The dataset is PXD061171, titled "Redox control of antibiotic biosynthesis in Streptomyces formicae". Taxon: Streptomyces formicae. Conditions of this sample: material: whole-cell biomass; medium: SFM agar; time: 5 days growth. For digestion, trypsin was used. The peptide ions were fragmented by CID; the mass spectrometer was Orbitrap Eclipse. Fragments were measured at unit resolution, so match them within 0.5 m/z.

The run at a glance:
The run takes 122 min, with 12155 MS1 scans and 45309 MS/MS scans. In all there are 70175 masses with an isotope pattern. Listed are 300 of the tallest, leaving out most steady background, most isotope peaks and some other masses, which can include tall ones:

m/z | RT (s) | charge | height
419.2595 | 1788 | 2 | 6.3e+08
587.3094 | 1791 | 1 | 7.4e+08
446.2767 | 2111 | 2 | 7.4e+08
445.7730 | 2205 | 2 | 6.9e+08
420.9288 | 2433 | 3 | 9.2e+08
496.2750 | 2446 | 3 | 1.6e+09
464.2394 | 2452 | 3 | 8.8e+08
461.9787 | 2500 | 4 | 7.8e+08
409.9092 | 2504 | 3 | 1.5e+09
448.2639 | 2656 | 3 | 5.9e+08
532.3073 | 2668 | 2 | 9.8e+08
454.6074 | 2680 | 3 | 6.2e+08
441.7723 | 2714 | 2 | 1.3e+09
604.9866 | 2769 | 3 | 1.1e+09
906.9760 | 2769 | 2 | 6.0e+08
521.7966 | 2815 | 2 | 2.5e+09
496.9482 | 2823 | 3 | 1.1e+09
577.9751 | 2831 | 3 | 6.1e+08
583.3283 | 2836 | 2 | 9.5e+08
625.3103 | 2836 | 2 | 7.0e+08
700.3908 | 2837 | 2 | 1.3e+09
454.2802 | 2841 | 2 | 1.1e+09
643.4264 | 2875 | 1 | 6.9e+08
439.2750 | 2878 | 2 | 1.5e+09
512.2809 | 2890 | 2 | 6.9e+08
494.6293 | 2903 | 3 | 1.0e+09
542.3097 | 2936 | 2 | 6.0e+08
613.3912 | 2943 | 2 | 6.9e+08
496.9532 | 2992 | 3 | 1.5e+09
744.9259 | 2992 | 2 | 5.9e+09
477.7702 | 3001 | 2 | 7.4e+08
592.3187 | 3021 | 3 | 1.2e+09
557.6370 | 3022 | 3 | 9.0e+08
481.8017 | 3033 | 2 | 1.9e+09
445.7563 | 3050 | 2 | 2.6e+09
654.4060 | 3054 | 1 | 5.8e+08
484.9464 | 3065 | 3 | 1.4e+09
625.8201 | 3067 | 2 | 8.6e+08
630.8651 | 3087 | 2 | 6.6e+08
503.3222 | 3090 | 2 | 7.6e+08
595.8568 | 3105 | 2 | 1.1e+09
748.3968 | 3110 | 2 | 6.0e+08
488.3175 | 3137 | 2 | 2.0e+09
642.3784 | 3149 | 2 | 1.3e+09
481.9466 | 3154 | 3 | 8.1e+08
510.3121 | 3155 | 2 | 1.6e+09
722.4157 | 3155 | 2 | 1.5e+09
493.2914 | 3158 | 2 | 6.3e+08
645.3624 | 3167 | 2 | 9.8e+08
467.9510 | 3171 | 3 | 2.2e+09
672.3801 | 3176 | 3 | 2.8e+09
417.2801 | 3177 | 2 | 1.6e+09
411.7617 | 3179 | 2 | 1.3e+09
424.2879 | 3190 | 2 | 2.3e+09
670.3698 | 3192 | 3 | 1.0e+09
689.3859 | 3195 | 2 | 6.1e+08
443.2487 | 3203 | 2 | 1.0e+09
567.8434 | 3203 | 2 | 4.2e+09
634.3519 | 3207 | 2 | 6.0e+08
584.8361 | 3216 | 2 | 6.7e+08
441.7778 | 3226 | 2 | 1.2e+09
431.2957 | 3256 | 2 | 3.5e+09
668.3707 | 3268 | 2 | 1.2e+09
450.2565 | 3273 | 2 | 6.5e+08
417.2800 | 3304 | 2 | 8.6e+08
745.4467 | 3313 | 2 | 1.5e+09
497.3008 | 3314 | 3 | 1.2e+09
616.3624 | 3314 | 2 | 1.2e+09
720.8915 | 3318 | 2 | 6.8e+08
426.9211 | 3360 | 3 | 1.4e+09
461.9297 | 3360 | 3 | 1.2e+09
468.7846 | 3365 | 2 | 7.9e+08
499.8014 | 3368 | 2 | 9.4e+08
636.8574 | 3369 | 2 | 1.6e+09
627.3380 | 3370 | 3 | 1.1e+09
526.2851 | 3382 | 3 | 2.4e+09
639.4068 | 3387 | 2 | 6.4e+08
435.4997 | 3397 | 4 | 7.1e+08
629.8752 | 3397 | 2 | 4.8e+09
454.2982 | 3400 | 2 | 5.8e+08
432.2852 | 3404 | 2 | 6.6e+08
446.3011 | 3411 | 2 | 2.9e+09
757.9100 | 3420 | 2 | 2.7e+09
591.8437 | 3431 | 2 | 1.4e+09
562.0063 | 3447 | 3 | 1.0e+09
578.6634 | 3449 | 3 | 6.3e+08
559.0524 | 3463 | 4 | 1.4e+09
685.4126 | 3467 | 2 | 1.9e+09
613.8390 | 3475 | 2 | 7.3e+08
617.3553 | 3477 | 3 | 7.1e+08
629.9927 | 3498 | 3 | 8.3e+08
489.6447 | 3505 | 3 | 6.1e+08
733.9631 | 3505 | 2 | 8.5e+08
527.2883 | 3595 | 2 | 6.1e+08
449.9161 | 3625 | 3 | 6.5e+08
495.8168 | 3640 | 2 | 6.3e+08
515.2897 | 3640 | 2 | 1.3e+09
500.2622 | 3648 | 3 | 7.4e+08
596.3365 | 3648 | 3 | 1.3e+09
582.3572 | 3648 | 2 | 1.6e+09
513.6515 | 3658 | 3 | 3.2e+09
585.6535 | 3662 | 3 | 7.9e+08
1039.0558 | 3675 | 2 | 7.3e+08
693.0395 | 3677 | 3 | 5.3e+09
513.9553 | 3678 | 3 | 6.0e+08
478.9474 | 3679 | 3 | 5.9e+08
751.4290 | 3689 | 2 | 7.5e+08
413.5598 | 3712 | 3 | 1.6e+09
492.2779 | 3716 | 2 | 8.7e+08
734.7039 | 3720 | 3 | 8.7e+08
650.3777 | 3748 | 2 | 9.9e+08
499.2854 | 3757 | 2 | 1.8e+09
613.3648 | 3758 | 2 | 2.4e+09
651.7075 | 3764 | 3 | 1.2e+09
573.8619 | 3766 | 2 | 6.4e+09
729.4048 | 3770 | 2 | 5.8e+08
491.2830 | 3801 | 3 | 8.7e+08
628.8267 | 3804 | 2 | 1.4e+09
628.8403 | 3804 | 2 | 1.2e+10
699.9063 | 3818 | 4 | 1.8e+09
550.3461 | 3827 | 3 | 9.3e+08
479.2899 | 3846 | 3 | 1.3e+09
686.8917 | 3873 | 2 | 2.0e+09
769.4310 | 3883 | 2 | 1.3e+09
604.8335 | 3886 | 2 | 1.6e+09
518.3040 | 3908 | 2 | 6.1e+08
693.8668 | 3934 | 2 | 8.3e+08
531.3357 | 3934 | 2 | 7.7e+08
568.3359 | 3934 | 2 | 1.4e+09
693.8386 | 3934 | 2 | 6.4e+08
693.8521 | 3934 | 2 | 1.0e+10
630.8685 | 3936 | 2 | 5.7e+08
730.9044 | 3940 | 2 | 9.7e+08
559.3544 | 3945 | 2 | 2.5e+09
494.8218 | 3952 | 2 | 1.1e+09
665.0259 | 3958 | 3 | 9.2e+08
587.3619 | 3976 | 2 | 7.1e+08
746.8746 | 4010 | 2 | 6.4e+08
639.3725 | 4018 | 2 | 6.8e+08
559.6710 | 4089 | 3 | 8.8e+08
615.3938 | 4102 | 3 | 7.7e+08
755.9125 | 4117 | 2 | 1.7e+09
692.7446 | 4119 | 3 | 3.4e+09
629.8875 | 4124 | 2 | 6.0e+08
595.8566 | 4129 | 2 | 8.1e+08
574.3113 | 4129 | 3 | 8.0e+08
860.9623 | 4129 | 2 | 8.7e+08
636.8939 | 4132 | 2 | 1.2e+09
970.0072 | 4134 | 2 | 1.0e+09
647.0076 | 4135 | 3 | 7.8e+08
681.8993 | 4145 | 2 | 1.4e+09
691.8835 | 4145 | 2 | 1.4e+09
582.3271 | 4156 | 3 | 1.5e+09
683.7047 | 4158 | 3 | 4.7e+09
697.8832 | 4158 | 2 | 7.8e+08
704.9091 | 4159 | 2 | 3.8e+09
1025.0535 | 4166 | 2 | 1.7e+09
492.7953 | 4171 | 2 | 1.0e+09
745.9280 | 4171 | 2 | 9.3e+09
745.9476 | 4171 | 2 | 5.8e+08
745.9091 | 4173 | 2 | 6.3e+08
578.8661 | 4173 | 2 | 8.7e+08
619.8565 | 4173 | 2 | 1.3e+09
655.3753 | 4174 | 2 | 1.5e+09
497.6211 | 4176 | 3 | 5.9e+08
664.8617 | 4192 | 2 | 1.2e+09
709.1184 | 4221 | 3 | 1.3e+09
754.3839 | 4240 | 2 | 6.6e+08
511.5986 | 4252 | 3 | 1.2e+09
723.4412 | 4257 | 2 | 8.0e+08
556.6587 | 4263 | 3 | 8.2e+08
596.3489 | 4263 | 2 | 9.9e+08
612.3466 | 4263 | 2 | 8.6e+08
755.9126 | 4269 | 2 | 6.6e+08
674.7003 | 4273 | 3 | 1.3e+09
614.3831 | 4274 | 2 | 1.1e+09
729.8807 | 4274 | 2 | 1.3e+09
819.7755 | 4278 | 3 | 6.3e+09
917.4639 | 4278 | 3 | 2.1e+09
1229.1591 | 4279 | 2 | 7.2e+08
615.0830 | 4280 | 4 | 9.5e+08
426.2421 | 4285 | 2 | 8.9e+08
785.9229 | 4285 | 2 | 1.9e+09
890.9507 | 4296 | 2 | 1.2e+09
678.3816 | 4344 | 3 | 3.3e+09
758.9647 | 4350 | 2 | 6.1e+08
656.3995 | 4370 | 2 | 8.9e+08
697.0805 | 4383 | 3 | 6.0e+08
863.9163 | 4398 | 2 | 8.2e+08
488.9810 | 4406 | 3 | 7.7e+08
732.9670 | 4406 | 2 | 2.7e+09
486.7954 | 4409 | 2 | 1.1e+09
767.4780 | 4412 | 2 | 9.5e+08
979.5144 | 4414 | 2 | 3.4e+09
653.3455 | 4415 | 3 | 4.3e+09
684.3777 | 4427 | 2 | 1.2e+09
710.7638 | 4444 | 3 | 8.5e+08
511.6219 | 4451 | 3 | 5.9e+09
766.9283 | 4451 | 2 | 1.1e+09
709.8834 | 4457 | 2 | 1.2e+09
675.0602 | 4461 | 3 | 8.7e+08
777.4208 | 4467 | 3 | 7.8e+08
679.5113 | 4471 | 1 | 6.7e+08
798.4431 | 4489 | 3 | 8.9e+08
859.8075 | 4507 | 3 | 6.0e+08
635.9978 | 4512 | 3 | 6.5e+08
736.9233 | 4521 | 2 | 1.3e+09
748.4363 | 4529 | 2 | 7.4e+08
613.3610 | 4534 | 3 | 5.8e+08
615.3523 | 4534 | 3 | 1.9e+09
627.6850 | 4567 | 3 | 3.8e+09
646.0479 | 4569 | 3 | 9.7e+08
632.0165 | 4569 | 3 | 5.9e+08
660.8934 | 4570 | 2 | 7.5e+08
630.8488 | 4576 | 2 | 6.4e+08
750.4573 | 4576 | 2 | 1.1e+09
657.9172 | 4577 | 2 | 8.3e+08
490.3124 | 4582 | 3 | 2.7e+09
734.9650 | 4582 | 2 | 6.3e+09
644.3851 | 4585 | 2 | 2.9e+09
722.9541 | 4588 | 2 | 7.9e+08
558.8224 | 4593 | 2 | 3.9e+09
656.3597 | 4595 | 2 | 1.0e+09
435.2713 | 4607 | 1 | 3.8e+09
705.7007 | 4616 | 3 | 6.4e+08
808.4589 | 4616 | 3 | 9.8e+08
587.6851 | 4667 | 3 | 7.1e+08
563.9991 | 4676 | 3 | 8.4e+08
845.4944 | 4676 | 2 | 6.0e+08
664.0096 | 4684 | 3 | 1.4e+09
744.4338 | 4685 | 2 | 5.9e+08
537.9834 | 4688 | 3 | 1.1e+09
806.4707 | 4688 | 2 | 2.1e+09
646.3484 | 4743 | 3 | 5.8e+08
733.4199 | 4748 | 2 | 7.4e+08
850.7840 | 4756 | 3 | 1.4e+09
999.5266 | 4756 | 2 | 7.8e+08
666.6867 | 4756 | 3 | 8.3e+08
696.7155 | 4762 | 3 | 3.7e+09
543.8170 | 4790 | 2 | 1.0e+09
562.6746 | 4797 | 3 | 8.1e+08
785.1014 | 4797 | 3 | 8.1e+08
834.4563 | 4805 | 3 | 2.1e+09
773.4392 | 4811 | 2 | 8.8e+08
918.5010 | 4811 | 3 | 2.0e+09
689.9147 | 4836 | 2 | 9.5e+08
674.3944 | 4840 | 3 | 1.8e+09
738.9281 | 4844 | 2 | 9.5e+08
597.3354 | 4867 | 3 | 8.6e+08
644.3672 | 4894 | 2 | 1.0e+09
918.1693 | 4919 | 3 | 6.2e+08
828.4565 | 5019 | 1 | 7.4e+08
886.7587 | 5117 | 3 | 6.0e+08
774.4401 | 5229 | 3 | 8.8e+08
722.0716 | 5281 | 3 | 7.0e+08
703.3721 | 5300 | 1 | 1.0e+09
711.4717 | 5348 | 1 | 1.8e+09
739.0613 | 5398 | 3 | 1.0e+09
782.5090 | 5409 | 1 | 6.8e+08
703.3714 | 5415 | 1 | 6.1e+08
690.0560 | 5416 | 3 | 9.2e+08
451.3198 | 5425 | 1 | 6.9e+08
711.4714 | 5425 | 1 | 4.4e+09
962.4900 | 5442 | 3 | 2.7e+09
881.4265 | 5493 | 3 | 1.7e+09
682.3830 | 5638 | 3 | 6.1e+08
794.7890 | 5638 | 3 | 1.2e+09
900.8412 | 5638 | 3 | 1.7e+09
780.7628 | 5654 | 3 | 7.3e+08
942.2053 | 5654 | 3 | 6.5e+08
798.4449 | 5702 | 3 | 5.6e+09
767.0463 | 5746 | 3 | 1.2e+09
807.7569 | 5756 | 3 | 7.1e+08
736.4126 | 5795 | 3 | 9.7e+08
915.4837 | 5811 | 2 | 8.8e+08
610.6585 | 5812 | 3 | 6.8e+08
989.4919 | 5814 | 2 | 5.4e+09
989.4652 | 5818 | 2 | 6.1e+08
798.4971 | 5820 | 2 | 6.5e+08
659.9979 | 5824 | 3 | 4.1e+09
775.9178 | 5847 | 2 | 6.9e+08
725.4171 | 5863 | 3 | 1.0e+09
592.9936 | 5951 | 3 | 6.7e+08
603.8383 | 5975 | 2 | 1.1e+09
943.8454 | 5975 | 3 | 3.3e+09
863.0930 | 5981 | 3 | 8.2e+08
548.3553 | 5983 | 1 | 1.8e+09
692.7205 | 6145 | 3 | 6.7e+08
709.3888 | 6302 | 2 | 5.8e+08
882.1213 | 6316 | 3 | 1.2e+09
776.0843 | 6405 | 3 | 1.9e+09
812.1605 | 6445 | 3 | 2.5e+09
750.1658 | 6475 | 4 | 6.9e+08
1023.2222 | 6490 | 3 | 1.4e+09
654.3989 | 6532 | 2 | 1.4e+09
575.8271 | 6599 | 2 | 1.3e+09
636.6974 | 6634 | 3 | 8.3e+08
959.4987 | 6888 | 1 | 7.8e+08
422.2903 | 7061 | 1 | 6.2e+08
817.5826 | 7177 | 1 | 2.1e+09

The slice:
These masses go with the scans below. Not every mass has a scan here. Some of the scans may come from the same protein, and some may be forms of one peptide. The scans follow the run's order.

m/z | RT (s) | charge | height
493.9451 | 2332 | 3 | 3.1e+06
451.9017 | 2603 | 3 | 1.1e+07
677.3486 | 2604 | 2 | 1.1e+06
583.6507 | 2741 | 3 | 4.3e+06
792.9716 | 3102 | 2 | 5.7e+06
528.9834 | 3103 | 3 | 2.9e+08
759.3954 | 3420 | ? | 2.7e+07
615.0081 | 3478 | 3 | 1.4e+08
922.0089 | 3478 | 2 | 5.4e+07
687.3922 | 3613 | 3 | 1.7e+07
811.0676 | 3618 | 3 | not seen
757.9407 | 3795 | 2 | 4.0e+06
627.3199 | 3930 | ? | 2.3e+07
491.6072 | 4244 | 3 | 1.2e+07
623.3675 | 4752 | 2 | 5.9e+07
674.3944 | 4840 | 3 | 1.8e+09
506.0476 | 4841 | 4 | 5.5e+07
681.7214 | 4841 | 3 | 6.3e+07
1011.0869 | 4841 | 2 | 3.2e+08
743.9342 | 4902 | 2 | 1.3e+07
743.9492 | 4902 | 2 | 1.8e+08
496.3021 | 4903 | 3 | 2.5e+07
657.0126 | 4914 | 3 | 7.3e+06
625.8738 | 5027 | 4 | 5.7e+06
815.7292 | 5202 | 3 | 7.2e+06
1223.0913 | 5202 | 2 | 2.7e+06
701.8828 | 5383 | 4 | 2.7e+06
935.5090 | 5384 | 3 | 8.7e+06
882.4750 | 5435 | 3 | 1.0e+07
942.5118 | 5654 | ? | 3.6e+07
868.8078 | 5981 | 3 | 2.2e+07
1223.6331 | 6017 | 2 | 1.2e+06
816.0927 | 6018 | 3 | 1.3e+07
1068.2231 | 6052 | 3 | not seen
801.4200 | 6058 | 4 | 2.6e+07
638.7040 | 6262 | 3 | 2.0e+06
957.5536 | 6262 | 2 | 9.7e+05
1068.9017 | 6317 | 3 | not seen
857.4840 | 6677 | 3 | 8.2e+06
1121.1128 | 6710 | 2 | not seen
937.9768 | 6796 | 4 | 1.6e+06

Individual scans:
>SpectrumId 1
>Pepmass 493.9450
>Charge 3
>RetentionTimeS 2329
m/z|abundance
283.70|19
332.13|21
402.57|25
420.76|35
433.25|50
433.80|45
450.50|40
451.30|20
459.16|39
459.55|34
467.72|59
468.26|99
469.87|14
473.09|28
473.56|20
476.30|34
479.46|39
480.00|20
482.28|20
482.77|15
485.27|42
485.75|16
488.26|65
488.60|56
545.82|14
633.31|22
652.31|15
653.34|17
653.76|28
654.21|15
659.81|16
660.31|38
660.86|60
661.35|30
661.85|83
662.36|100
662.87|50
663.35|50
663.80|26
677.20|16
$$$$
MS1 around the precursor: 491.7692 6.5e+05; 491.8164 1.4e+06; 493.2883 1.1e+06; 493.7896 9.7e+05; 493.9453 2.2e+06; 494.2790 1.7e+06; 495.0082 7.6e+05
Candidate: [TMTpro]-SRDAITAATNR
Match confidence: high, 85%
From: Chaperone protein ClpB (clpB, A0A291QCB4)
Peak labels:
332.13	b3++
488.26	parent-H2O+++
545.82	b8++
633.31	y6
653.76	b10++

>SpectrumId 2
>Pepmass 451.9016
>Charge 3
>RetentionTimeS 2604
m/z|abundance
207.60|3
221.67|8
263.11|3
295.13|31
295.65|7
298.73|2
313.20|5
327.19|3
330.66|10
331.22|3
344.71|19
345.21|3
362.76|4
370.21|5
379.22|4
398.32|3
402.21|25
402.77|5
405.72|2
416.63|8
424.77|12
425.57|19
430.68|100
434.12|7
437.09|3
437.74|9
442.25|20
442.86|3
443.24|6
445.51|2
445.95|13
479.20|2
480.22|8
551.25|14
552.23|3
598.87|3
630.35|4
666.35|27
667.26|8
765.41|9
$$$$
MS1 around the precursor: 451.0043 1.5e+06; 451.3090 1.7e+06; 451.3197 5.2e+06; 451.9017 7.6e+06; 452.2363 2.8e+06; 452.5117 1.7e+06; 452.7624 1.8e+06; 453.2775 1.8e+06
Candidate: [TMTpro]-HM[Oxidation]VDATFGR
Match confidence: very high, 99%
From: 3-oxoacyl-[acyl-carrier protein] reductase (KY5_1080c, A0A291Q3K5)
Peak labels:
221.67	b1++
295.13	b2++
344.71	b3++
379.22	y3
402.21	b4++
437.74	b5++
442.25	b1
445.95	parent-H2O+++
480.22	y4
551.25	y5
552.23	y5 isotope
666.35	y6
667.26	y6 isotope
765.41	y7

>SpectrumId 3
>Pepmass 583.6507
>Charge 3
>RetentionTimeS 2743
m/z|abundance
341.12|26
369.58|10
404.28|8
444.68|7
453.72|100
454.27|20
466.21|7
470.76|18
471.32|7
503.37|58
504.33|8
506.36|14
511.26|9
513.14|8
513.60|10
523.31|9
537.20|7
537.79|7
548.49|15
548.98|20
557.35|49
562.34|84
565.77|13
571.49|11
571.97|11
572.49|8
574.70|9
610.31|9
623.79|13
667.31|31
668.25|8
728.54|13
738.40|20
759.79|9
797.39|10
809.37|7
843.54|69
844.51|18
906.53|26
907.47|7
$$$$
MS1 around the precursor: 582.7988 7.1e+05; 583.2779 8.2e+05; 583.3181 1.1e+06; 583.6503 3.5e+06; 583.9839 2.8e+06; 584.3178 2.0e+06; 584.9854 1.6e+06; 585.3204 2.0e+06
Candidate: [TMTpro]-VVPQDPAAGSGPHGR
Match confidence: very high, 99%
From: Two-component system response regulator (KY5_6376, A0A291QIT3)
Peak labels:
369.58	y8++
404.28	b1
444.68	y10-H2O++
453.72	y10++
466.21	y4
503.37	b2
504.33	b2 isotope
506.36	b7++ or y5-NH3
511.26	y11++
523.31	y5
610.31	y6
623.79	y13++
667.31	y7
668.25	y7 isotope
728.54	b4
738.40	y8
809.37	y9
843.54	b5
844.51	b5 isotope
906.53	y10
907.47	y10 isotope

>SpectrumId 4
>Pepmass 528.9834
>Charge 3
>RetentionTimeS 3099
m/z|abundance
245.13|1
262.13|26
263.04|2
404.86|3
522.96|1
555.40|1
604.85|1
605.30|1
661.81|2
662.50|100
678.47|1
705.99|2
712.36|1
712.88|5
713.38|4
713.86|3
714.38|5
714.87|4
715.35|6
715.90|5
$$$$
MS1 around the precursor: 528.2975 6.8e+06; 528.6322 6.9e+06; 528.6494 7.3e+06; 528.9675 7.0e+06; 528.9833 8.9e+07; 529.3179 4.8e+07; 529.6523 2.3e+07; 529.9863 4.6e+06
Candidate: [TMTpro]-AK[TMTpro]PGFVDSR
Match confidence: very high, 99%
From: Monooxygenase (KY5_3504, A0A291QA68)
Peak labels:
262.13	y2
404.86	b2++
662.50	b7++

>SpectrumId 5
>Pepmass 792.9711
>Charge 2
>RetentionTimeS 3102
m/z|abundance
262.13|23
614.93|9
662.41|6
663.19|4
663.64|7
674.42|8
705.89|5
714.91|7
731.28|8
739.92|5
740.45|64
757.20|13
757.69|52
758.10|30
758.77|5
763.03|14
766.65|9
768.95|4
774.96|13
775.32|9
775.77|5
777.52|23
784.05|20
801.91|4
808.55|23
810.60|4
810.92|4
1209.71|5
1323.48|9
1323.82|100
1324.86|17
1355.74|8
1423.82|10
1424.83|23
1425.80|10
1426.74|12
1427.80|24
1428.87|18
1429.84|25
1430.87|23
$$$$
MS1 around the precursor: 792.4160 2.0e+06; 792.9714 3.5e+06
Candidate: [TMTpro]-AK[TMTpro]PGFVDSR
Match confidence: high, 95%
From: Monooxygenase (KY5_3504, A0A291QA68)
Peak labels:
262.13	y2
705.89	b8++
777.52	y7
784.05	parent-H2O++
808.55	b2
1209.71	y8
1323.82	b7
1324.86	b7 isotope

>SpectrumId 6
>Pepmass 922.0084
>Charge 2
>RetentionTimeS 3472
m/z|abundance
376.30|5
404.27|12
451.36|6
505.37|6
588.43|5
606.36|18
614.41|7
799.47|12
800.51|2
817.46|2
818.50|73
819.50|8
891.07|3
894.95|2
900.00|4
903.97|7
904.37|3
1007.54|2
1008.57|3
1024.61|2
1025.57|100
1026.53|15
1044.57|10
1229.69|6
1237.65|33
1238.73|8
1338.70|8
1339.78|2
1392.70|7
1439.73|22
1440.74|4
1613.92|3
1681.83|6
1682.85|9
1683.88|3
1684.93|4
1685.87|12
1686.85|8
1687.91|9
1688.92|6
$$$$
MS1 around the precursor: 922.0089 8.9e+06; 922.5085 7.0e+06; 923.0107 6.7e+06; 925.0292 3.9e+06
Candidate: [TMTpro]-VTTPDPEGQYK[TMTpro]
Match confidence: very high, 99%
From: Chaperone protein ClpB (clpB, A0A291QCB4)
Peak labels:
376.30	a1
404.27	b1
451.36	y1
505.37	b2
588.43	b3-H2O
606.36	b3
614.41	y2
799.47	y4
800.51	b5-H2O
818.50	b5
819.50	b5 isotope
1007.54	y6-H2O
1008.57	y6-NH3
1025.57	y6
1044.57	b7
1229.69	b9
1237.65	y8
1238.73	y8 isotope
1338.70	y9
1339.78	y9 isotope
1392.70	b10
1439.73	y10
1440.74	y10 isotope

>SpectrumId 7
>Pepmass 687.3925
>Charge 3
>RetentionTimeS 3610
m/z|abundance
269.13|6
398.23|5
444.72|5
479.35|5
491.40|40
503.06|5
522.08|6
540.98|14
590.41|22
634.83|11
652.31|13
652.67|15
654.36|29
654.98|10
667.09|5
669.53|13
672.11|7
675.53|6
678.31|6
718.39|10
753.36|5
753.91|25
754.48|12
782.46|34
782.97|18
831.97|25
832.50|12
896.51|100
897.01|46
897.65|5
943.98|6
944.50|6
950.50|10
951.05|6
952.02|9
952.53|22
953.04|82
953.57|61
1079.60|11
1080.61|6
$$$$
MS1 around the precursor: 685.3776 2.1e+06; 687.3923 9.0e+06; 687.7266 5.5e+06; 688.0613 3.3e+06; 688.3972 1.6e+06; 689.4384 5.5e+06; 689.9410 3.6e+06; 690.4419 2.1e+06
Candidate: [TMTpro]-K[TMTpro]EDVVQAGAGVELH
Match confidence: very high, 99%
From: Thymidine phosphorylase (KY5_5023, A0A291QEA3)
Peak labels:
269.13	y2
398.23	y3
479.35	y4-H2O
590.41	b5++
654.36	b6++
718.39	b8++
753.36	y8
753.91	b9++
782.46	b10++
831.97	b11++
896.51	b12++
943.98	b13-H2O++
953.04	b13++
1079.60	y11

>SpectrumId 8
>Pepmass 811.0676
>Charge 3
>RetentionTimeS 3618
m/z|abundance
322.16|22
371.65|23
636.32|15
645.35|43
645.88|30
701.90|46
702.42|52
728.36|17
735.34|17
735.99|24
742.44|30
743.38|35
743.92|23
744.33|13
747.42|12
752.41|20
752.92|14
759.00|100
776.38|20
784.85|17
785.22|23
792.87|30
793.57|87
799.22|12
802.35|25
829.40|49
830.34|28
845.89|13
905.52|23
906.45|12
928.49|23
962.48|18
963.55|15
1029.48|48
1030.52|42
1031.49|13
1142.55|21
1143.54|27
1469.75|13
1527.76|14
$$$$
Candidate: [TMTpro]-SHNVYGPTEITVTC[Carbamidomethyl]TEYR
Match confidence: very high, 99%
From: Siderophore biosynthesis non-ribosomal peptide synthetase modules (KY5_0291, A0A291Q0P4)
Peak labels:
322.16	b3++
371.65	b4++
636.32	y10++ or b9-H2O++
645.35	b9++
701.90	b10++
728.36	y5
735.34	y12++
742.44	b4
743.38	b11-H2O++
752.41	b11++
792.87	b12-H2O++
802.35	b12++
829.40	y6
830.34	y6 isotope
845.89	y14++
905.52	b5
906.45	b5 isotope
928.49	y7
962.48	b6
1029.48	y8
1142.55	y9
1143.54	b8-NH3
1469.75	y12

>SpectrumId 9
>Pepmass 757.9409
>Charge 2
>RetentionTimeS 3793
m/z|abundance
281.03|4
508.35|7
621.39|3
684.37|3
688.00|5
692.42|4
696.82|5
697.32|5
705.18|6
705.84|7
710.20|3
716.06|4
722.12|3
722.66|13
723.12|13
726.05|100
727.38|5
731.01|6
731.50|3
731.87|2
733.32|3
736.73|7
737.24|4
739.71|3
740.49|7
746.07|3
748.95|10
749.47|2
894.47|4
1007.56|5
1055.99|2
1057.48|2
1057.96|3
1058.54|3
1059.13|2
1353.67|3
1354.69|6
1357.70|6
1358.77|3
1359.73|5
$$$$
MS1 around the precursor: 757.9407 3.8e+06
Candidate: [TMTpro]-M[Oxidation]EELAIGK[TMTpro]
Match confidence: high, 90%
From: Chaperone protein ClpB (clpB, A0A291QCB4)
Peak labels:
508.35	y2
621.39	y3
710.20	b3
748.95	parent-H2O++
894.47	b5
1007.56	b6

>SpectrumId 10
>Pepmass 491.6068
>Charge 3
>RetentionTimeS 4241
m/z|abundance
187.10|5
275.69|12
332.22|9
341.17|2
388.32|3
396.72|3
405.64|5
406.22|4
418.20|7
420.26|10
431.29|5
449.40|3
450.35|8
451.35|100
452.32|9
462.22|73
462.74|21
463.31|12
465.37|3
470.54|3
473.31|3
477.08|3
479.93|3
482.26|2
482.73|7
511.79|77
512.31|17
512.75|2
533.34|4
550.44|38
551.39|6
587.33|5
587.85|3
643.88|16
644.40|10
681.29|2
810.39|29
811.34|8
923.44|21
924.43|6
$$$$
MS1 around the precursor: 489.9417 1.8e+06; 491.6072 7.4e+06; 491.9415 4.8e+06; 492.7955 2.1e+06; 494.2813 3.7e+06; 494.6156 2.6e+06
Candidate: [TMTpro]-DEGWMVK[TMTpro]
Match confidence: very high, 99%
From: Tricorn protease homolog (KY5_3368, A0A291QA38)
Peak labels:
396.72	b4++
420.26	b1
451.35	y1
452.32	y1 isotope
462.22	b5++
511.79	b6++
533.34	y2-NH3
550.44	y2
551.39	y2 isotope
923.44	b5

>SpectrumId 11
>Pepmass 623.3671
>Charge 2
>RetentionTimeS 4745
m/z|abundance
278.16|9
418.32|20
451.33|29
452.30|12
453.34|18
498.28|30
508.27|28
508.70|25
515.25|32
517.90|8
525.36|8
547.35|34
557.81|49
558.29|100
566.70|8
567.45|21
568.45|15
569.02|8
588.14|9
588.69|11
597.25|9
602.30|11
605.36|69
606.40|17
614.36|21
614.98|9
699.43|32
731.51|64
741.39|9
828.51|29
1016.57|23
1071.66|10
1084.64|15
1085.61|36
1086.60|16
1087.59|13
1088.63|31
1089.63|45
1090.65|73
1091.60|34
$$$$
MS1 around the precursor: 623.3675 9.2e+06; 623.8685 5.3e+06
Candidate: [TMTpro]-LEAIPGWR
Match confidence: very high, 98%
From: Thymidine phosphorylase (KY5_5023, A0A291QEA3)
Peak labels:
418.32	b1 or y3
498.28	y4-NH3
515.25	y4
547.35	b2
614.36	parent-H2O++
699.43	y6
731.51	b4
828.51	b5 or y7
1071.66	b7

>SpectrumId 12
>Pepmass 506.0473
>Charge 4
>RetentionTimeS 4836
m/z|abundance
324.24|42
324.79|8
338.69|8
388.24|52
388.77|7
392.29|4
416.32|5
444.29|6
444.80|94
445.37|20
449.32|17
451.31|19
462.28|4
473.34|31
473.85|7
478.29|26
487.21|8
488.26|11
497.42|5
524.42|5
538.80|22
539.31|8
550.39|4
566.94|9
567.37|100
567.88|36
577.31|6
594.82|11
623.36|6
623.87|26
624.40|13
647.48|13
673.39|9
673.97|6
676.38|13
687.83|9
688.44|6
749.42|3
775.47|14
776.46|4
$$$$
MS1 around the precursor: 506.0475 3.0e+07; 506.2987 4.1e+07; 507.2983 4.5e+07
Candidate: [TMTpro]-SGGAVVLGGWGEPVK[TMTpro]
Match confidence: very high, 99%
From: Methyltransferase (KY5_6657, A0A291QJQ8)
Peak labels:
324.24	y3++
392.29	b1
444.80	b7++
449.32	b2
451.31	y1
473.34	b8++
478.29	a3
488.26	b3-H2O
538.80	y7++
550.39	y2
567.37	y8++
577.31	b4
594.82	b10++
623.36	b11++
647.48	y3
673.39	y10++
676.38	b5
687.83	b12++
749.42	y12-H2O++
775.47	b6

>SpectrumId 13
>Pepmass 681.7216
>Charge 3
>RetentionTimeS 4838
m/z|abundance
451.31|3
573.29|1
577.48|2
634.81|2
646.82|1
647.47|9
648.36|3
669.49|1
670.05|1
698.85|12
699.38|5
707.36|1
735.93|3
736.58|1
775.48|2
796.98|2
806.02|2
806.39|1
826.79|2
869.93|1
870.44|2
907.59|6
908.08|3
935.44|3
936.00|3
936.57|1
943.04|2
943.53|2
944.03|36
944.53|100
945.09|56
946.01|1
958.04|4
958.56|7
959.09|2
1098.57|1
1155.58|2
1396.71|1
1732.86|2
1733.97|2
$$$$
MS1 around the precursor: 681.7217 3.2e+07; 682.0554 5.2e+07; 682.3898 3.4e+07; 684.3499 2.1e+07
Candidate: [TMTpro]-SGGAVVLGGWGEPVK[TMTpro], carrying a sodium ion in place of a proton (+21.982 Da) at an undetermined site
Match confidence: low, 40%
From: Methyltransferase (KY5_6657, A0A291QJQ8), if the peptide is right
Peak labels:
451.31	y1
647.47	y3
698.85	b12++
775.48	b6
1098.57	y7
1155.58	y8
1396.71	b12

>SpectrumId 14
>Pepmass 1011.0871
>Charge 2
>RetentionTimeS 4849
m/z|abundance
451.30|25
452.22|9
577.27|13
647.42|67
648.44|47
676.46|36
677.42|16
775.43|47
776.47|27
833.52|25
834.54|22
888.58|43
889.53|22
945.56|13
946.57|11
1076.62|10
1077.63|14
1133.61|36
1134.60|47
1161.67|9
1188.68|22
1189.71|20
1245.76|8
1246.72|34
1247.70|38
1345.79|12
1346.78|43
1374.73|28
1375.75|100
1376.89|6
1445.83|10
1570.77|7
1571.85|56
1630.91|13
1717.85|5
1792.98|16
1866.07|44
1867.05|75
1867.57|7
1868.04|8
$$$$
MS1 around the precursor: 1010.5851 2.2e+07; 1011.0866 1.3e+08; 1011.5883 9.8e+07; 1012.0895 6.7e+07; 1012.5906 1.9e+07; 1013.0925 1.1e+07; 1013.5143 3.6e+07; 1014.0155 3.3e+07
The same neutral mass as scan 12, in a different charge state and at about the same time. Shared peaks include scan 12's b4, b5, b6, y1 and y3.
Candidate: [TMTpro]-SGGAVVLGGWGEPVK[TMTpro]
Match confidence: very high, 99%
From: Methyltransferase (KY5_6657, A0A291QJQ8)
Peak labels:
451.30	y1
452.22	y1 isotope
577.27	b4
647.42	y3
676.46	b5
677.42	b5 isotope
775.43	b6
776.47	y4
833.52	y5
888.58	b7
889.53	b7 isotope
945.56	b8
1076.62	y7
1133.61	y8
1188.68	b10
1189.71	b10 isotope
1245.76	b11
1246.72	y9
1345.79	y10
1374.73	b12
1570.77	b14

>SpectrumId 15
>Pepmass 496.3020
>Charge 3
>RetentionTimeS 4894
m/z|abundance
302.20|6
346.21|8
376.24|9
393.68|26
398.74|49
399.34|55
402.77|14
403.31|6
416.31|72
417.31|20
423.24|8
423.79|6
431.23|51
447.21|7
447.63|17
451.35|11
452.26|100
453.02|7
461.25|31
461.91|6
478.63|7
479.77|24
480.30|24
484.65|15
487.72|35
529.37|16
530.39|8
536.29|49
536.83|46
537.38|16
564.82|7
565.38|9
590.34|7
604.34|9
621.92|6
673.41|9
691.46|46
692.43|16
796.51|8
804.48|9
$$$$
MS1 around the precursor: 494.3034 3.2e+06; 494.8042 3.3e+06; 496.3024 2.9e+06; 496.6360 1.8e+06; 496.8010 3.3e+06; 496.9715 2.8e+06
Candidate: [TMTpro]-LDASPGLLGIAR
Match confidence: high, 90%
From: Methyltransferase (KY5_6657, A0A291QJQ8)
Peak labels:
398.74	y8++
416.31	y4
417.31	y4 isotope
423.24	b6++
479.77	b7++
529.37	y5
536.29	b8++
564.82	b9++
604.34	b3
673.41	b4-H2O
691.46	b4
692.43	b4 isotope
796.51	y8

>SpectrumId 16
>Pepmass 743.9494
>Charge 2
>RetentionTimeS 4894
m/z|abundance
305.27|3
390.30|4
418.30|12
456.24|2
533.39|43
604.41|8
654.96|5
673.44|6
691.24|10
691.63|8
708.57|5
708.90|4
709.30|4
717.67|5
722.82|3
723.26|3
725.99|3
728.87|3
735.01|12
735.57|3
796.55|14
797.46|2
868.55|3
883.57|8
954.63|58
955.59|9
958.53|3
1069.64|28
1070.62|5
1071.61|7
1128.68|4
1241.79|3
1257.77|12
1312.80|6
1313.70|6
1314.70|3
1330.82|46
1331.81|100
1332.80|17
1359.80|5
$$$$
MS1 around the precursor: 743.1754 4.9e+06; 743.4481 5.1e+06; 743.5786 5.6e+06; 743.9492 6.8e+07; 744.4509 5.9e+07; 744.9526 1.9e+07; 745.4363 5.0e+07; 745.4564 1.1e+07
The same neutral mass as scan 15, in a different charge state and at about the same time. The peaks in common include scan 15's b3, b4 and y8.
Candidate: [TMTpro]-LDASPGLLGIAR
Match confidence: very high, 99%
From: Methyltransferase (KY5_6657, A0A291QJQ8)
Peak labels:
390.30	a1
418.30	b1
533.39	b2
604.41	b3
673.44	b4-H2O
691.24	b4
735.01	parent-H2O++
796.55	y8
797.46	y8 isotope
883.57	y9
954.63	y10
955.59	y10 isotope
958.53	b7
1069.64	y11
1070.62	y11 isotope
1071.61	b8
1128.68	b9
1241.79	b10
1312.80	b11
1313.70	b11 isotope

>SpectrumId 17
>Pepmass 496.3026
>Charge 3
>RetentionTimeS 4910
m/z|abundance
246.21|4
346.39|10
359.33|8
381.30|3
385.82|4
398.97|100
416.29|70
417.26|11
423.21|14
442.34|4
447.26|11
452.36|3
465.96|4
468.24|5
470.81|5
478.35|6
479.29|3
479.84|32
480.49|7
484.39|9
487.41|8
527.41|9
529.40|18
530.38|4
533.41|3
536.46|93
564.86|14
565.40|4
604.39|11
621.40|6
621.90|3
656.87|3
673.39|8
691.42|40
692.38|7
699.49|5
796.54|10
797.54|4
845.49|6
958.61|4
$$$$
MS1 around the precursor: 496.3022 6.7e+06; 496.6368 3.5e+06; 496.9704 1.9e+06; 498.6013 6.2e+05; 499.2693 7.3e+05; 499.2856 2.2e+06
The same neutral mass as scan 16, in a different charge state and at about the same time. Shared peaks include scan 16's b2, b3, b4, b7 and y8.
Candidate: [TMTpro]-LDASPGLLGIAR
Match confidence: very high, 99%
From: Methyltransferase (KY5_6657, A0A291QJQ8)
Peak labels:
246.21	y2
346.39	b4++
359.33	y3
398.97	y8++
416.29	y4
417.26	y4 isotope
423.21	b6++
442.34	y9++
470.81	b7-H2O++
479.84	b7++
527.41	b8-H2O++
529.40	y5
530.38	y5 isotope
533.41	b2
536.46	b8++
564.86	b9++
604.39	b3
621.40	b10++
656.87	b11++
673.39	b4-H2O
691.42	b4
692.38	b4 isotope
699.49	y7
796.54	y8
797.54	y8 isotope
845.49	b6
958.61	b7

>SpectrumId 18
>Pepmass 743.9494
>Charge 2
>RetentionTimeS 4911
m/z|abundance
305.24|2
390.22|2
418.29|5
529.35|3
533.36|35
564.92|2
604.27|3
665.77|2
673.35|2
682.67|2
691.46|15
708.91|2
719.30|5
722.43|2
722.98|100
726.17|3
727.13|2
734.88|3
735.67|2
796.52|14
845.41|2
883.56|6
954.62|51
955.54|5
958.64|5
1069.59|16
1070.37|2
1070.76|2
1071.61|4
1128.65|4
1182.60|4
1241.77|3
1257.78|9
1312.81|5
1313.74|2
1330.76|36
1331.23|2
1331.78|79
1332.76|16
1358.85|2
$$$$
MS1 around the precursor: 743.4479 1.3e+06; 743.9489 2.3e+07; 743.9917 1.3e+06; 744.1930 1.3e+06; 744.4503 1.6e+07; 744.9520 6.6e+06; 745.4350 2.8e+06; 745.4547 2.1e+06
Same precursor as scan 16 and at about the same time. The peaks in common include that scan's b8, b9, b10, b11, y8, y9, y10 and y11.
Candidate: [TMTpro]-LDASPGLLGIAR
Match confidence: very high, 99%
From: Methyltransferase (KY5_6657, A0A291QJQ8)
Peak labels:
390.22	a1
418.29	b1
529.35	y5
533.36	b2
604.27	b3
673.35	b4-H2O
691.46	b4
734.88	parent-H2O++
796.52	y8
845.41	b6
883.56	y9
954.62	y10
955.54	y10 isotope
958.64	b7
1069.59	y11
1071.61	b8
1128.65	b9
1241.77	b10
1312.81	b11
1313.74	b11 isotope

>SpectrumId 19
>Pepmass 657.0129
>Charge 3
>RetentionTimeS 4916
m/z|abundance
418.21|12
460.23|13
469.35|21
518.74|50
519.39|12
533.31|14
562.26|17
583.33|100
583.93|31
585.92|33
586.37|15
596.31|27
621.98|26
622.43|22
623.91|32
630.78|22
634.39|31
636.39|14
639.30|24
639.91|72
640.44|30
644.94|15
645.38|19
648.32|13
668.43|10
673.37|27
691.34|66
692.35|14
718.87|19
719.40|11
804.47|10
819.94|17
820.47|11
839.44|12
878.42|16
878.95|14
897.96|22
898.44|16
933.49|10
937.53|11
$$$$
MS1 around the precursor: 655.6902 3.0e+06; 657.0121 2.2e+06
Candidate: [TMTpro]-ELASTMVELGTDSGVR
Match confidence: high, 90%
From: Thymidine phosphorylase (KY5_5023, A0A291QEA3)
Peak labels:
418.21	y4
519.39	a2
533.31	y5
583.33	b8++
634.39	y6
639.91	b9++
668.43	b10++
673.37	y7-H2O
691.34	y7
692.35	y7 isotope
718.87	b11++
804.47	y8
819.94	b13++
897.96	b15++
933.49	y9
937.53	b6

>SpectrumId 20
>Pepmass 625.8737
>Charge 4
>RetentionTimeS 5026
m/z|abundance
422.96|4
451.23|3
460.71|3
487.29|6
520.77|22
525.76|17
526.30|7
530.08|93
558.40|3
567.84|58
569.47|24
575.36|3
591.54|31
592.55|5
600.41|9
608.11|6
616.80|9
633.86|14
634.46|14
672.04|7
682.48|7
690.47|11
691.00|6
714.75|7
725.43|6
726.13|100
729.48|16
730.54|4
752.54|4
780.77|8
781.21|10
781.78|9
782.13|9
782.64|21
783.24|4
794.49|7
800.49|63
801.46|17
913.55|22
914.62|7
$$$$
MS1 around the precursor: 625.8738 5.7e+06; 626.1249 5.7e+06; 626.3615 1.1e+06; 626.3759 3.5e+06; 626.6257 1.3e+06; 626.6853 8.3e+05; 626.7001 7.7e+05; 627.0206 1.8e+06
Candidate: [TMTpro]-ALTK[TMTpro]DELAHIAELQIAR
Match confidence: very high, 99%
From: Chaperone protein ClpB (clpB, A0A291QCB4)
Peak labels:
487.29	y4
525.76	y9++
530.08	b9+++
567.84	b10+++
569.47	b5++
591.54	b11+++
600.41	y5
633.86	b6++
682.48	y12++
690.47	b7++
726.13	b8++
729.48	y6
730.54	y6 isotope
794.49	b9++
800.49	y7
801.46	y7 isotope
913.55	y8
914.62	y8 isotope

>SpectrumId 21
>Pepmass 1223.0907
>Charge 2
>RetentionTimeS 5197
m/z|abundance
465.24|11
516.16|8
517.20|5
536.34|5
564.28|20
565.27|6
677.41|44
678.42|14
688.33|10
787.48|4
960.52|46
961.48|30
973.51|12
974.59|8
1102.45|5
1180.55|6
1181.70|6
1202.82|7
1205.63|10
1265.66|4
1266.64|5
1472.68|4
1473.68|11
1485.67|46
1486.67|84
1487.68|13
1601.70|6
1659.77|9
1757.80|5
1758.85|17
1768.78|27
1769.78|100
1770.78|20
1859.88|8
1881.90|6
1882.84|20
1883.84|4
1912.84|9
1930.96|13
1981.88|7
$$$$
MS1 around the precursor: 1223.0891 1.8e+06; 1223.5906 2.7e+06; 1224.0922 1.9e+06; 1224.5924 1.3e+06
Candidate: [TMTpro]-C[Carbamidomethyl]VLPADGYYEWVTAPDER
Match confidence: very high, 99%
From: Abasic site processing protein (KY5_5340, A0A291QFM3)
Peak labels:
465.24	b1
516.16	y4
536.34	a2
564.28	b2
565.27	b2 isotope
677.41	b3
678.42	b3 isotope
688.33	y6
787.48	y7
960.52	b6
961.48	b6 isotope
973.51	y8
974.59	y8 isotope
1102.45	y9
1180.55	b8
1265.66	y10
1472.68	b10
1485.67	y12
1757.80	b12
1768.78	y15
1881.90	y16

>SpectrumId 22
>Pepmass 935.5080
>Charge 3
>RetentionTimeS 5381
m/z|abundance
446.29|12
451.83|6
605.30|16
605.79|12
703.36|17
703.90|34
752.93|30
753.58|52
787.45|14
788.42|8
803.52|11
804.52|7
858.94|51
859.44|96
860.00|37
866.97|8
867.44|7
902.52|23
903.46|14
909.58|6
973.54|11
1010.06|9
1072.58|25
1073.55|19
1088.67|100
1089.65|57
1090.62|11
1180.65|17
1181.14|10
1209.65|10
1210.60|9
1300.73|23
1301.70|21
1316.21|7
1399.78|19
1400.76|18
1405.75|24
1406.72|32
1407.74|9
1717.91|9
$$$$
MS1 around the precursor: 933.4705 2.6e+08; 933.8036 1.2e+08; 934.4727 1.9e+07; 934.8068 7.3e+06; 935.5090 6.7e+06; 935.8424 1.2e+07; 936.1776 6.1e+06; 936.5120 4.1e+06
Candidate: [TMTpro]-LVNTAVADPDVPVHGIDLLDAAER
Match confidence: high, 90%
From: Siderophore biosynthesis non-ribosomal peptide synthetase modules (KY5_0291, A0A291Q0P4)
Peak labels:
446.29	y4
703.36	y13++
752.93	y14++
787.45	y7
788.42	y7 isotope
803.52	b5
804.52	b5 isotope
859.44	y16++
866.97	b14++
902.52	y8
903.46	y8 isotope
973.54	b7
1072.58	y10
1073.55	y10 isotope
1088.67	b8
1089.65	b8 isotope
1209.65	y11
1210.60	y11 isotope
1300.73	b10
1301.70	b10 isotope
1399.78	b11
1400.76	b11 isotope
1405.75	y13

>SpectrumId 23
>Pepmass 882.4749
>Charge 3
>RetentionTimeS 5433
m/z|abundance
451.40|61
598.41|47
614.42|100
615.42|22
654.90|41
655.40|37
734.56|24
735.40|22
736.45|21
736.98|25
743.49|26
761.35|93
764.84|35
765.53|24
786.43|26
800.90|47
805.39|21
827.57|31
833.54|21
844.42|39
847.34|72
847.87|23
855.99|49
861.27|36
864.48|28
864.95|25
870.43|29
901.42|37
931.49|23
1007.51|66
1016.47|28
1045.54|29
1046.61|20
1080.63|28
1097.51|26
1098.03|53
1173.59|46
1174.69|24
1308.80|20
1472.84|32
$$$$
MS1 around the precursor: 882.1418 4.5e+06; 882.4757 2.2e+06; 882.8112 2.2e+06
Candidate: none found

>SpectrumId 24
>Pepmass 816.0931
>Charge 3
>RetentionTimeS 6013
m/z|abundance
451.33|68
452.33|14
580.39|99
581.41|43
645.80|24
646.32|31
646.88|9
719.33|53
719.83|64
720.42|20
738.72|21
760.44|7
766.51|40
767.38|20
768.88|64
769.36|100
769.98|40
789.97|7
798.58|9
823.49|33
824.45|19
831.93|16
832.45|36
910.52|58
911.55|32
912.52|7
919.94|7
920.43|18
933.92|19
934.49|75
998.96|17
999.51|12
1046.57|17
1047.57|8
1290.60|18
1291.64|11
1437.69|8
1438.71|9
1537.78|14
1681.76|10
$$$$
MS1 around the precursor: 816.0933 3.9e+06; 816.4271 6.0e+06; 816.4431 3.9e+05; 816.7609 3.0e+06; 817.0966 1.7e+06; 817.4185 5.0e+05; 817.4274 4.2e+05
Candidate: [TMTpro]-EIDGVDLDEFVSGWEK[TMTpro]
Match confidence: very high, 99%
From: Monooxygenase (KY5_3504, A0A291QA68)
Peak labels:
451.33	y1
452.33	y1 isotope
580.39	y2
646.32	b9++
719.83	b10++
766.51	y3
767.38	y3 isotope
769.36	b11++
823.49	y4
824.45	y4 isotope
831.93	b13-H2O++
910.52	y5
911.55	y5 isotope
933.92	b14++
998.96	b15++
1046.57	b7
1047.57	b7 isotope
1290.60	b9
1291.64	b9 isotope
1437.69	b10

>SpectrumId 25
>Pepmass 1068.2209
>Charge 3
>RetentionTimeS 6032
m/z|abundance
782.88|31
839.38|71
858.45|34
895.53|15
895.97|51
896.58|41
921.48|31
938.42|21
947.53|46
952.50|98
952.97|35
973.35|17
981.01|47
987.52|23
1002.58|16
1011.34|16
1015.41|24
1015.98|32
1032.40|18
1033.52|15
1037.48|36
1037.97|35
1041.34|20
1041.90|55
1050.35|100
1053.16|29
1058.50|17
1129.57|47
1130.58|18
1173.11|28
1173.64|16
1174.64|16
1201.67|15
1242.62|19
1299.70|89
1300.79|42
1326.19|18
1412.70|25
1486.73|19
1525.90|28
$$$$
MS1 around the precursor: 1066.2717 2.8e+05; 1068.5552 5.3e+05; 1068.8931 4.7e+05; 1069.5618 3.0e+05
Candidate: [TMTpro]-ELGDDYLSTEHLLIGIAAEGGAAGEALGR
Match confidence: high, 90%
From: Chaperone protein ClpB (clpB, A0A291QCB4)
Peak labels:
782.88	b11++
839.38	b12++
858.45	y10
895.97	b13++
952.50	b14++
981.01	b15++
987.52	y11
1037.48	b16++
1058.50	y12
1129.57	y13
1130.58	y13 isotope
1173.11	b19++
1201.67	b20++
1242.62	y14 or y25++
1299.70	y15
1300.79	y15 isotope
1412.70	y16
1486.73	b27++
1525.90	y17

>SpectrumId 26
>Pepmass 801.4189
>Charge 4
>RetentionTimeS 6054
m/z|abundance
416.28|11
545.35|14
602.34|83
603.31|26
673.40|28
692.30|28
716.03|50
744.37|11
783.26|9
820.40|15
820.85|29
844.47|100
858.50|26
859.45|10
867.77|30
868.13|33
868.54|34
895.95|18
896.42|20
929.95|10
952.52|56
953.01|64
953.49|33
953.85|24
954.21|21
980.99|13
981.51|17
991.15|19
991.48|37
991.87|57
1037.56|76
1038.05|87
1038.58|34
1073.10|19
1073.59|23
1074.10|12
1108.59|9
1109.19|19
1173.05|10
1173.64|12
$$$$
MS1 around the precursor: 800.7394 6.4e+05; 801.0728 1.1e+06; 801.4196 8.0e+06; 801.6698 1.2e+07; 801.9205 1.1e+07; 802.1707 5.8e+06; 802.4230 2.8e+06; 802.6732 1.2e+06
Same neutral mass as scan 25, in a different charge state and at about the same time. Recurring here: scan 25's b13++, b14++, b15++, b19++ and y10.
Candidate: [TMTpro]-ELGDDYLSTEHLLIGIAAEGGAAGEALGR
Match confidence: very high, 99%
From: Chaperone protein ClpB (clpB, A0A291QCB4)
Peak labels:
416.28	y4
545.35	y5
602.34	y6
603.31	y6 isotope
673.40	y7
744.37	y8
783.26	b11++ or y9-H2O
820.40	y18++
858.50	y10
859.45	y10 isotope
895.95	b13++
952.52	b14++
981.51	b15++
1038.05	b16++
1073.10	b17++
1108.59	b18++
1173.05	b19++

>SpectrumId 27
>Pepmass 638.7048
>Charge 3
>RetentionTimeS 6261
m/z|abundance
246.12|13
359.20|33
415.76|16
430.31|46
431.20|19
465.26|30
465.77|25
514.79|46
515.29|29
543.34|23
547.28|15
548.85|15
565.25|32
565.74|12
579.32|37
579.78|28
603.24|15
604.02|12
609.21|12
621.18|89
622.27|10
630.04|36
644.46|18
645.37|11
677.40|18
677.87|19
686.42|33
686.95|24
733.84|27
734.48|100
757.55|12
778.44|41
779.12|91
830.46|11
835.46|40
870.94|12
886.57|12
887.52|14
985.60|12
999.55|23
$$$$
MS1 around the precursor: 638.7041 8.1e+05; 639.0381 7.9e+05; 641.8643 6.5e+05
Candidate: [TMTpro]-AGGGPADVVELTLALAR
Match confidence: high, 90%
From: Thymidine phosphorylase (KY5_5023, A0A291QEA3)
Peak labels:
246.12	y2
359.20	y3
430.31	y4
431.20	y4 isotope
465.26	b8++
514.79	b9++
543.34	y5
547.28	b4
579.32	b10++
644.46	y6 or b5
677.40	b12-H2O++
686.42	b12++
757.55	y7
778.44	b14++
830.46	b7
835.46	b15++
870.94	b16++
886.57	y8
985.60	y9

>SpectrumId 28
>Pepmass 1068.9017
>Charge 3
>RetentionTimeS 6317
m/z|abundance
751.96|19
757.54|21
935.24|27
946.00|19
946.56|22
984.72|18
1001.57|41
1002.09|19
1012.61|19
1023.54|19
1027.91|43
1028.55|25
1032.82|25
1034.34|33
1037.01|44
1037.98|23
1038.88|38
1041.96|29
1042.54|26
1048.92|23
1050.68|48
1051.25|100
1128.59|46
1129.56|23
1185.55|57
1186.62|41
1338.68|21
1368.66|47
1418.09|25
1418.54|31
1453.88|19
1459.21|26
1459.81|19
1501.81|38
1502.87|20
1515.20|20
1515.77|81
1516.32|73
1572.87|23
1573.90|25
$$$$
Candidate: [TMTpro]-LLLITVSDEAAAATDTEGPDGEVTELIR with an M+1 precursor
Match confidence: low, 60%
From: Tricorn protease homolog (KY5_3368, A0A291QA38), if the peptide is right
Peak labels:
757.54	b4
946.00	b16++
1038.88	b18++
1128.59	y10
1129.56	y10 isotope
1185.55	y11
1186.62	y11 isotope
1459.21	b26++
1501.81	b12
1502.87	b12 isotope
1515.77	b27++
1572.87	b13
1573.90	b13 isotope

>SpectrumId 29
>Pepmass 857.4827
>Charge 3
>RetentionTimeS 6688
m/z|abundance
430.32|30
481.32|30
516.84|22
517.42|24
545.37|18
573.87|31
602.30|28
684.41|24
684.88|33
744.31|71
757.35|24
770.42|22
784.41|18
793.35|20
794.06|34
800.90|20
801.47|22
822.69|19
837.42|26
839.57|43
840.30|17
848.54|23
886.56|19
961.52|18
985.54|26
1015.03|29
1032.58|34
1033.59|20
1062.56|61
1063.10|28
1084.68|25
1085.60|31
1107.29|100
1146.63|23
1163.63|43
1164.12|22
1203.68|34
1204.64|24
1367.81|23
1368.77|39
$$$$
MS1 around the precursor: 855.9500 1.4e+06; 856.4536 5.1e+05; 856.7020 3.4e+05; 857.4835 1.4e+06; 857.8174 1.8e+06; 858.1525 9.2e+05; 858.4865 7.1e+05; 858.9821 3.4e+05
Against scan 27, the neutral mass is about 656.33 Da heavier. The peaks in common include that scan's y4, y8 and y9. Shifted by that mass, divided by the ion's charge: scan 27's b4 to 1203.68 (b10 here), b8++ to 793.35 (b14++ here), b12++ to 1015.03 (b18++ here), b15++ to 1163.63 (b21++ here).
Candidate: [TMTpro]-ESVEVLAGGGPADVVELTLALAR
Match confidence: high, 90%
From: Thymidine phosphorylase (KY5_5023, A0A291QEA3)
Peak labels:
430.32	y4
481.32	b6++
516.84	b7++
545.37	b8++
573.87	b9++
602.30	b3-H2O or b10++
684.88	y13++
744.31	b13++
770.42	y16++
784.41	b14-H2O++
793.35	b14++
848.54	b5
886.56	y8
961.52	b6
985.54	y9
1015.03	b18++
1032.58	b7
1033.59	b7 isotope
1084.68	y10
1146.63	b9
1163.63	b21++
1203.68	b10
1204.64	b10 isotope
1367.81	y13

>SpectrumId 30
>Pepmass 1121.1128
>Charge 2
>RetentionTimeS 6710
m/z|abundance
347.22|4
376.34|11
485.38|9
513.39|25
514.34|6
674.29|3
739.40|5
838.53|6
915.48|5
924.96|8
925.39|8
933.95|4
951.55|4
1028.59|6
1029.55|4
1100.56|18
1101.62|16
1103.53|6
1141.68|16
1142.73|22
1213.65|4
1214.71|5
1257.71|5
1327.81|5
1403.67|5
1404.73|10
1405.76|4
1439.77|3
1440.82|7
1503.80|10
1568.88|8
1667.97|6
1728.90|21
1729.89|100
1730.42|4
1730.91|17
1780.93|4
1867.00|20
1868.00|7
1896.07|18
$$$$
Candidate: [TMTpro]-AHPEVFDILLQVLDDGR
Match confidence: moderate, 75%
Could also be: [TMTpro]-AHPEVFDLLLQVLDDGR, very low, 25%
From: Chaperone protein ClpB (clpB, A0A291QCB4)
Peak labels under the best match:
347.22	y3
376.34	b1
485.38	a2
513.39	b2
514.34	b2 isotope
674.29	y6
739.40	b4
838.53	b5
915.48	y8
1028.59	y9
1029.55	y9 isotope
1100.56	b7
1141.68	y10
1213.65	b8
1403.67	y12
1439.77	b10
1728.90	y15
1867.00	a14

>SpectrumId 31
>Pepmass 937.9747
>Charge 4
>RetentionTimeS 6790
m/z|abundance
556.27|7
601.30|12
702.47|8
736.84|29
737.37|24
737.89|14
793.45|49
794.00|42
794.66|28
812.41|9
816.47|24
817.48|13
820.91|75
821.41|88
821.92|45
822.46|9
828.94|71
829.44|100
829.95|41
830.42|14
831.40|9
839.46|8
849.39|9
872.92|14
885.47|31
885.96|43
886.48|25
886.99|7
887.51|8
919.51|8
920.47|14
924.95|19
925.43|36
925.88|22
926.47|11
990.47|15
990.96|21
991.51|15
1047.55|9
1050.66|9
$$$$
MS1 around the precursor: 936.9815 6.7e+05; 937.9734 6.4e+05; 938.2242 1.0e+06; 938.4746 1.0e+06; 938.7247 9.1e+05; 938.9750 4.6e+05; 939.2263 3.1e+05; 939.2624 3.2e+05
Candidate: [TMTpro]-C[Carbamidomethyl]ETTAMLFDVLALLPEPPAGSGTDAANTPTEVR
Match confidence: low, 60%
From: Methyltransferase (KY5_6657, A0A291QJQ8), if the peptide is right
Peak labels:
556.27	b7++
601.30	y5
702.47	y6
816.47	y7
817.48	y7 isotope
820.91	y17++
839.46	a5
849.39	b5-H2O
885.47	y18++
990.47	y20++

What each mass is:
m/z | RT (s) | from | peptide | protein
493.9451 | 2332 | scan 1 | [TMTpro]-SRDAITAATNR | clpB
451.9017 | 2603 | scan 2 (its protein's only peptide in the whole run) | [TMTpro]-HM[Oxidation]VDATFGR | 3-oxoacyl-[acyl-carrier protein] reductase (A0A291Q3K5) (rests on one peptide)
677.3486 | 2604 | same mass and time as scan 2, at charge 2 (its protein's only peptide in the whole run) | [TMTpro]-HM[Oxidation]VDATFGR | 3-oxoacyl-[acyl-carrier protein] reductase (A0A291Q3K5) (rests on one peptide)
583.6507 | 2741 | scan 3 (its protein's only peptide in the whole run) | [TMTpro]-VVPQDPAAGSGPHGR | Two-component system response regulator (A0A291QIT3) (rests on one peptide)
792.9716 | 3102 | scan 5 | [TMTpro]-AK[TMTpro]PGFVDSR | Monooxygenase (A0A291QA68)
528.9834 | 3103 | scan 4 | [TMTpro]-AK[TMTpro]PGFVDSR | Monooxygenase (A0A291QA68)
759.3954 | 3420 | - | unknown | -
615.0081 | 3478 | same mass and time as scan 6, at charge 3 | [TMTpro]-VTTPDPEGQYK[TMTpro] | clpB
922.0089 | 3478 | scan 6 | [TMTpro]-VTTPDPEGQYK[TMTpro] | clpB
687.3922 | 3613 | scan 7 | [TMTpro]-K[TMTpro]EDVVQAGAGVELH | Thymidine phosphorylase (A0A291QEA3)
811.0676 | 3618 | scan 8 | [TMTpro]-SHNVYGPTEITVTC[Carbamidomethyl]TEYR | Siderophore biosynthesis non-ribosomal peptide synthetase modules (A0A291Q0P4)
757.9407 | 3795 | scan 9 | [TMTpro]-M[Oxidation]EELAIGK[TMTpro] | clpB
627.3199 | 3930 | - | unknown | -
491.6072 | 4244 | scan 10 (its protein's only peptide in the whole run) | [TMTpro]-DEGWMVK[TMTpro] | Tricorn protease homolog (A0A291QA38) (rests on one peptide)
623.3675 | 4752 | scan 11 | [TMTpro]-LEAIPGWR | Thymidine phosphorylase (A0A291QEA3)
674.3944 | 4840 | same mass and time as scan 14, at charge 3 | [TMTpro]-SGGAVVLGGWGEPVK[TMTpro] | Methyltransferase (A0A291QJQ8)
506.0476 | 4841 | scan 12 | [TMTpro]-SGGAVVLGGWGEPVK[TMTpro] | Methyltransferase (A0A291QJQ8)
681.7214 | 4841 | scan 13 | [TMTpro]-SGGAVVLGGWGEPVK[TMTpro], carrying a sodium ion in place of a proton (+21.982 Da) at an undetermined site (only a guess) | Methyltransferase (A0A291QJQ8), if the peptide is right
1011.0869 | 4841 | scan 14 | [TMTpro]-SGGAVVLGGWGEPVK[TMTpro] | Methyltransferase (A0A291QJQ8)
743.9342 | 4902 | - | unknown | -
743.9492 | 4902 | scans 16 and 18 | [TMTpro]-LDASPGLLGIAR | Methyltransferase (A0A291QJQ8)
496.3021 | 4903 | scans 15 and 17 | [TMTpro]-LDASPGLLGIAR | Methyltransferase (A0A291QJQ8)
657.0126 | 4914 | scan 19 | [TMTpro]-ELASTMVELGTDSGVR | Thymidine phosphorylase (A0A291QEA3)
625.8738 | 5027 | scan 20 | [TMTpro]-ALTK[TMTpro]DELAHIAELQIAR | clpB
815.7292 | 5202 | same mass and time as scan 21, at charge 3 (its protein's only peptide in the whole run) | [TMTpro]-C[Carbamidomethyl]VLPADGYYEWVTAPDER | Abasic site processing protein (A0A291QFM3) (rests on one peptide)
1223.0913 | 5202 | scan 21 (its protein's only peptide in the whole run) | [TMTpro]-C[Carbamidomethyl]VLPADGYYEWVTAPDER | Abasic site processing protein (A0A291QFM3) (rests on one peptide)
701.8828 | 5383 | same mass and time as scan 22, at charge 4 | [TMTpro]-LVNTAVADPDVPVHGIDLLDAAER | Siderophore biosynthesis non-ribosomal peptide synthetase modules (A0A291Q0P4)
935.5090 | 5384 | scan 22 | [TMTpro]-LVNTAVADPDVPVHGIDLLDAAER | Siderophore biosynthesis non-ribosomal peptide synthetase modules (A0A291Q0P4)
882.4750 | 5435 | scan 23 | unknown | -
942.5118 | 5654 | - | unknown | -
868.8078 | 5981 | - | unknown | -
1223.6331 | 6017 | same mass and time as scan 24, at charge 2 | [TMTpro]-EIDGVDLDEFVSGWEK[TMTpro] | Monooxygenase (A0A291QA68)
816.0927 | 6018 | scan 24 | [TMTpro]-EIDGVDLDEFVSGWEK[TMTpro] | Monooxygenase (A0A291QA68)
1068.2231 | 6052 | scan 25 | [TMTpro]-ELGDDYLSTEHLLIGIAAEGGAAGEALGR | clpB
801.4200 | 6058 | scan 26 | [TMTpro]-ELGDDYLSTEHLLIGIAAEGGAAGEALGR | clpB
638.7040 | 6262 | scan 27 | [TMTpro]-AGGGPADVVELTLALAR | Thymidine phosphorylase (A0A291QEA3)
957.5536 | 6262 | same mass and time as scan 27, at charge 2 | [TMTpro]-AGGGPADVVELTLALAR | Thymidine phosphorylase (A0A291QEA3)
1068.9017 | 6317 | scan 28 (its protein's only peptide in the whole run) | [TMTpro]-LLLITVSDEAAAATDTEGPDGEVTELIR with an M+1 precursor (uncertain) | Tricorn protease homolog (A0A291QA38), if the peptide is right (rests on one peptide)
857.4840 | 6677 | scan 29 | [TMTpro]-ESVEVLAGGGPADVVELTLALAR | Thymidine phosphorylase (A0A291QEA3)
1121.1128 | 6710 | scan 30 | [TMTpro]-AHPEVFDILLQVLDDGR (I or L uncertain) | clpB
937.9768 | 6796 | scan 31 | [TMTpro]-C[Carbamidomethyl]ETTAMLFDVLALLPEPPAGSGTDAANTPTEVR (uncertain) | Methyltransferase (A0A291QJQ8), if the peptide is right

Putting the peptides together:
- Scans 1, 6, 9, 20, 25, 26 and 30: 6 peptides of Chaperone protein ClpB (clpB, A0A291QCB4). These scans cover residues 9-19, 101-129, 150-160, 426-433, 688-704 and 769-785 of its 867 residues.
- Scans 4, 5 and 24: 2 peptides of Monooxygenase (KY5_3504, A0A291QA68). These scans cover residues 23-38 and 45-53 of its 118 residues.
- Scans 7, 11, 19, 27 and 29: 5 peptides of Thymidine phosphorylase (KY5_5023, A0A291QEA3). These scans cover residues 124-131, 216-231, 255-277 and 357-370 of its 425 residues.
- Scans 8 and 22: 2 peptides of Siderophore biosynthesis non-ribosomal peptide synthetase modules (KY5_0291, A0A291Q0P4). These scans cover residues 426-449 and 757-774 of its 1319 residues.
- Scans 12, 14, 15, 16, 17 and 18: 2 peptides of Methyltransferase (KY5_6657, A0A291QJQ8). These scans cover residues 69-80 and 132-146 of its 261 residues. Scans 13 and 31 may belong here too.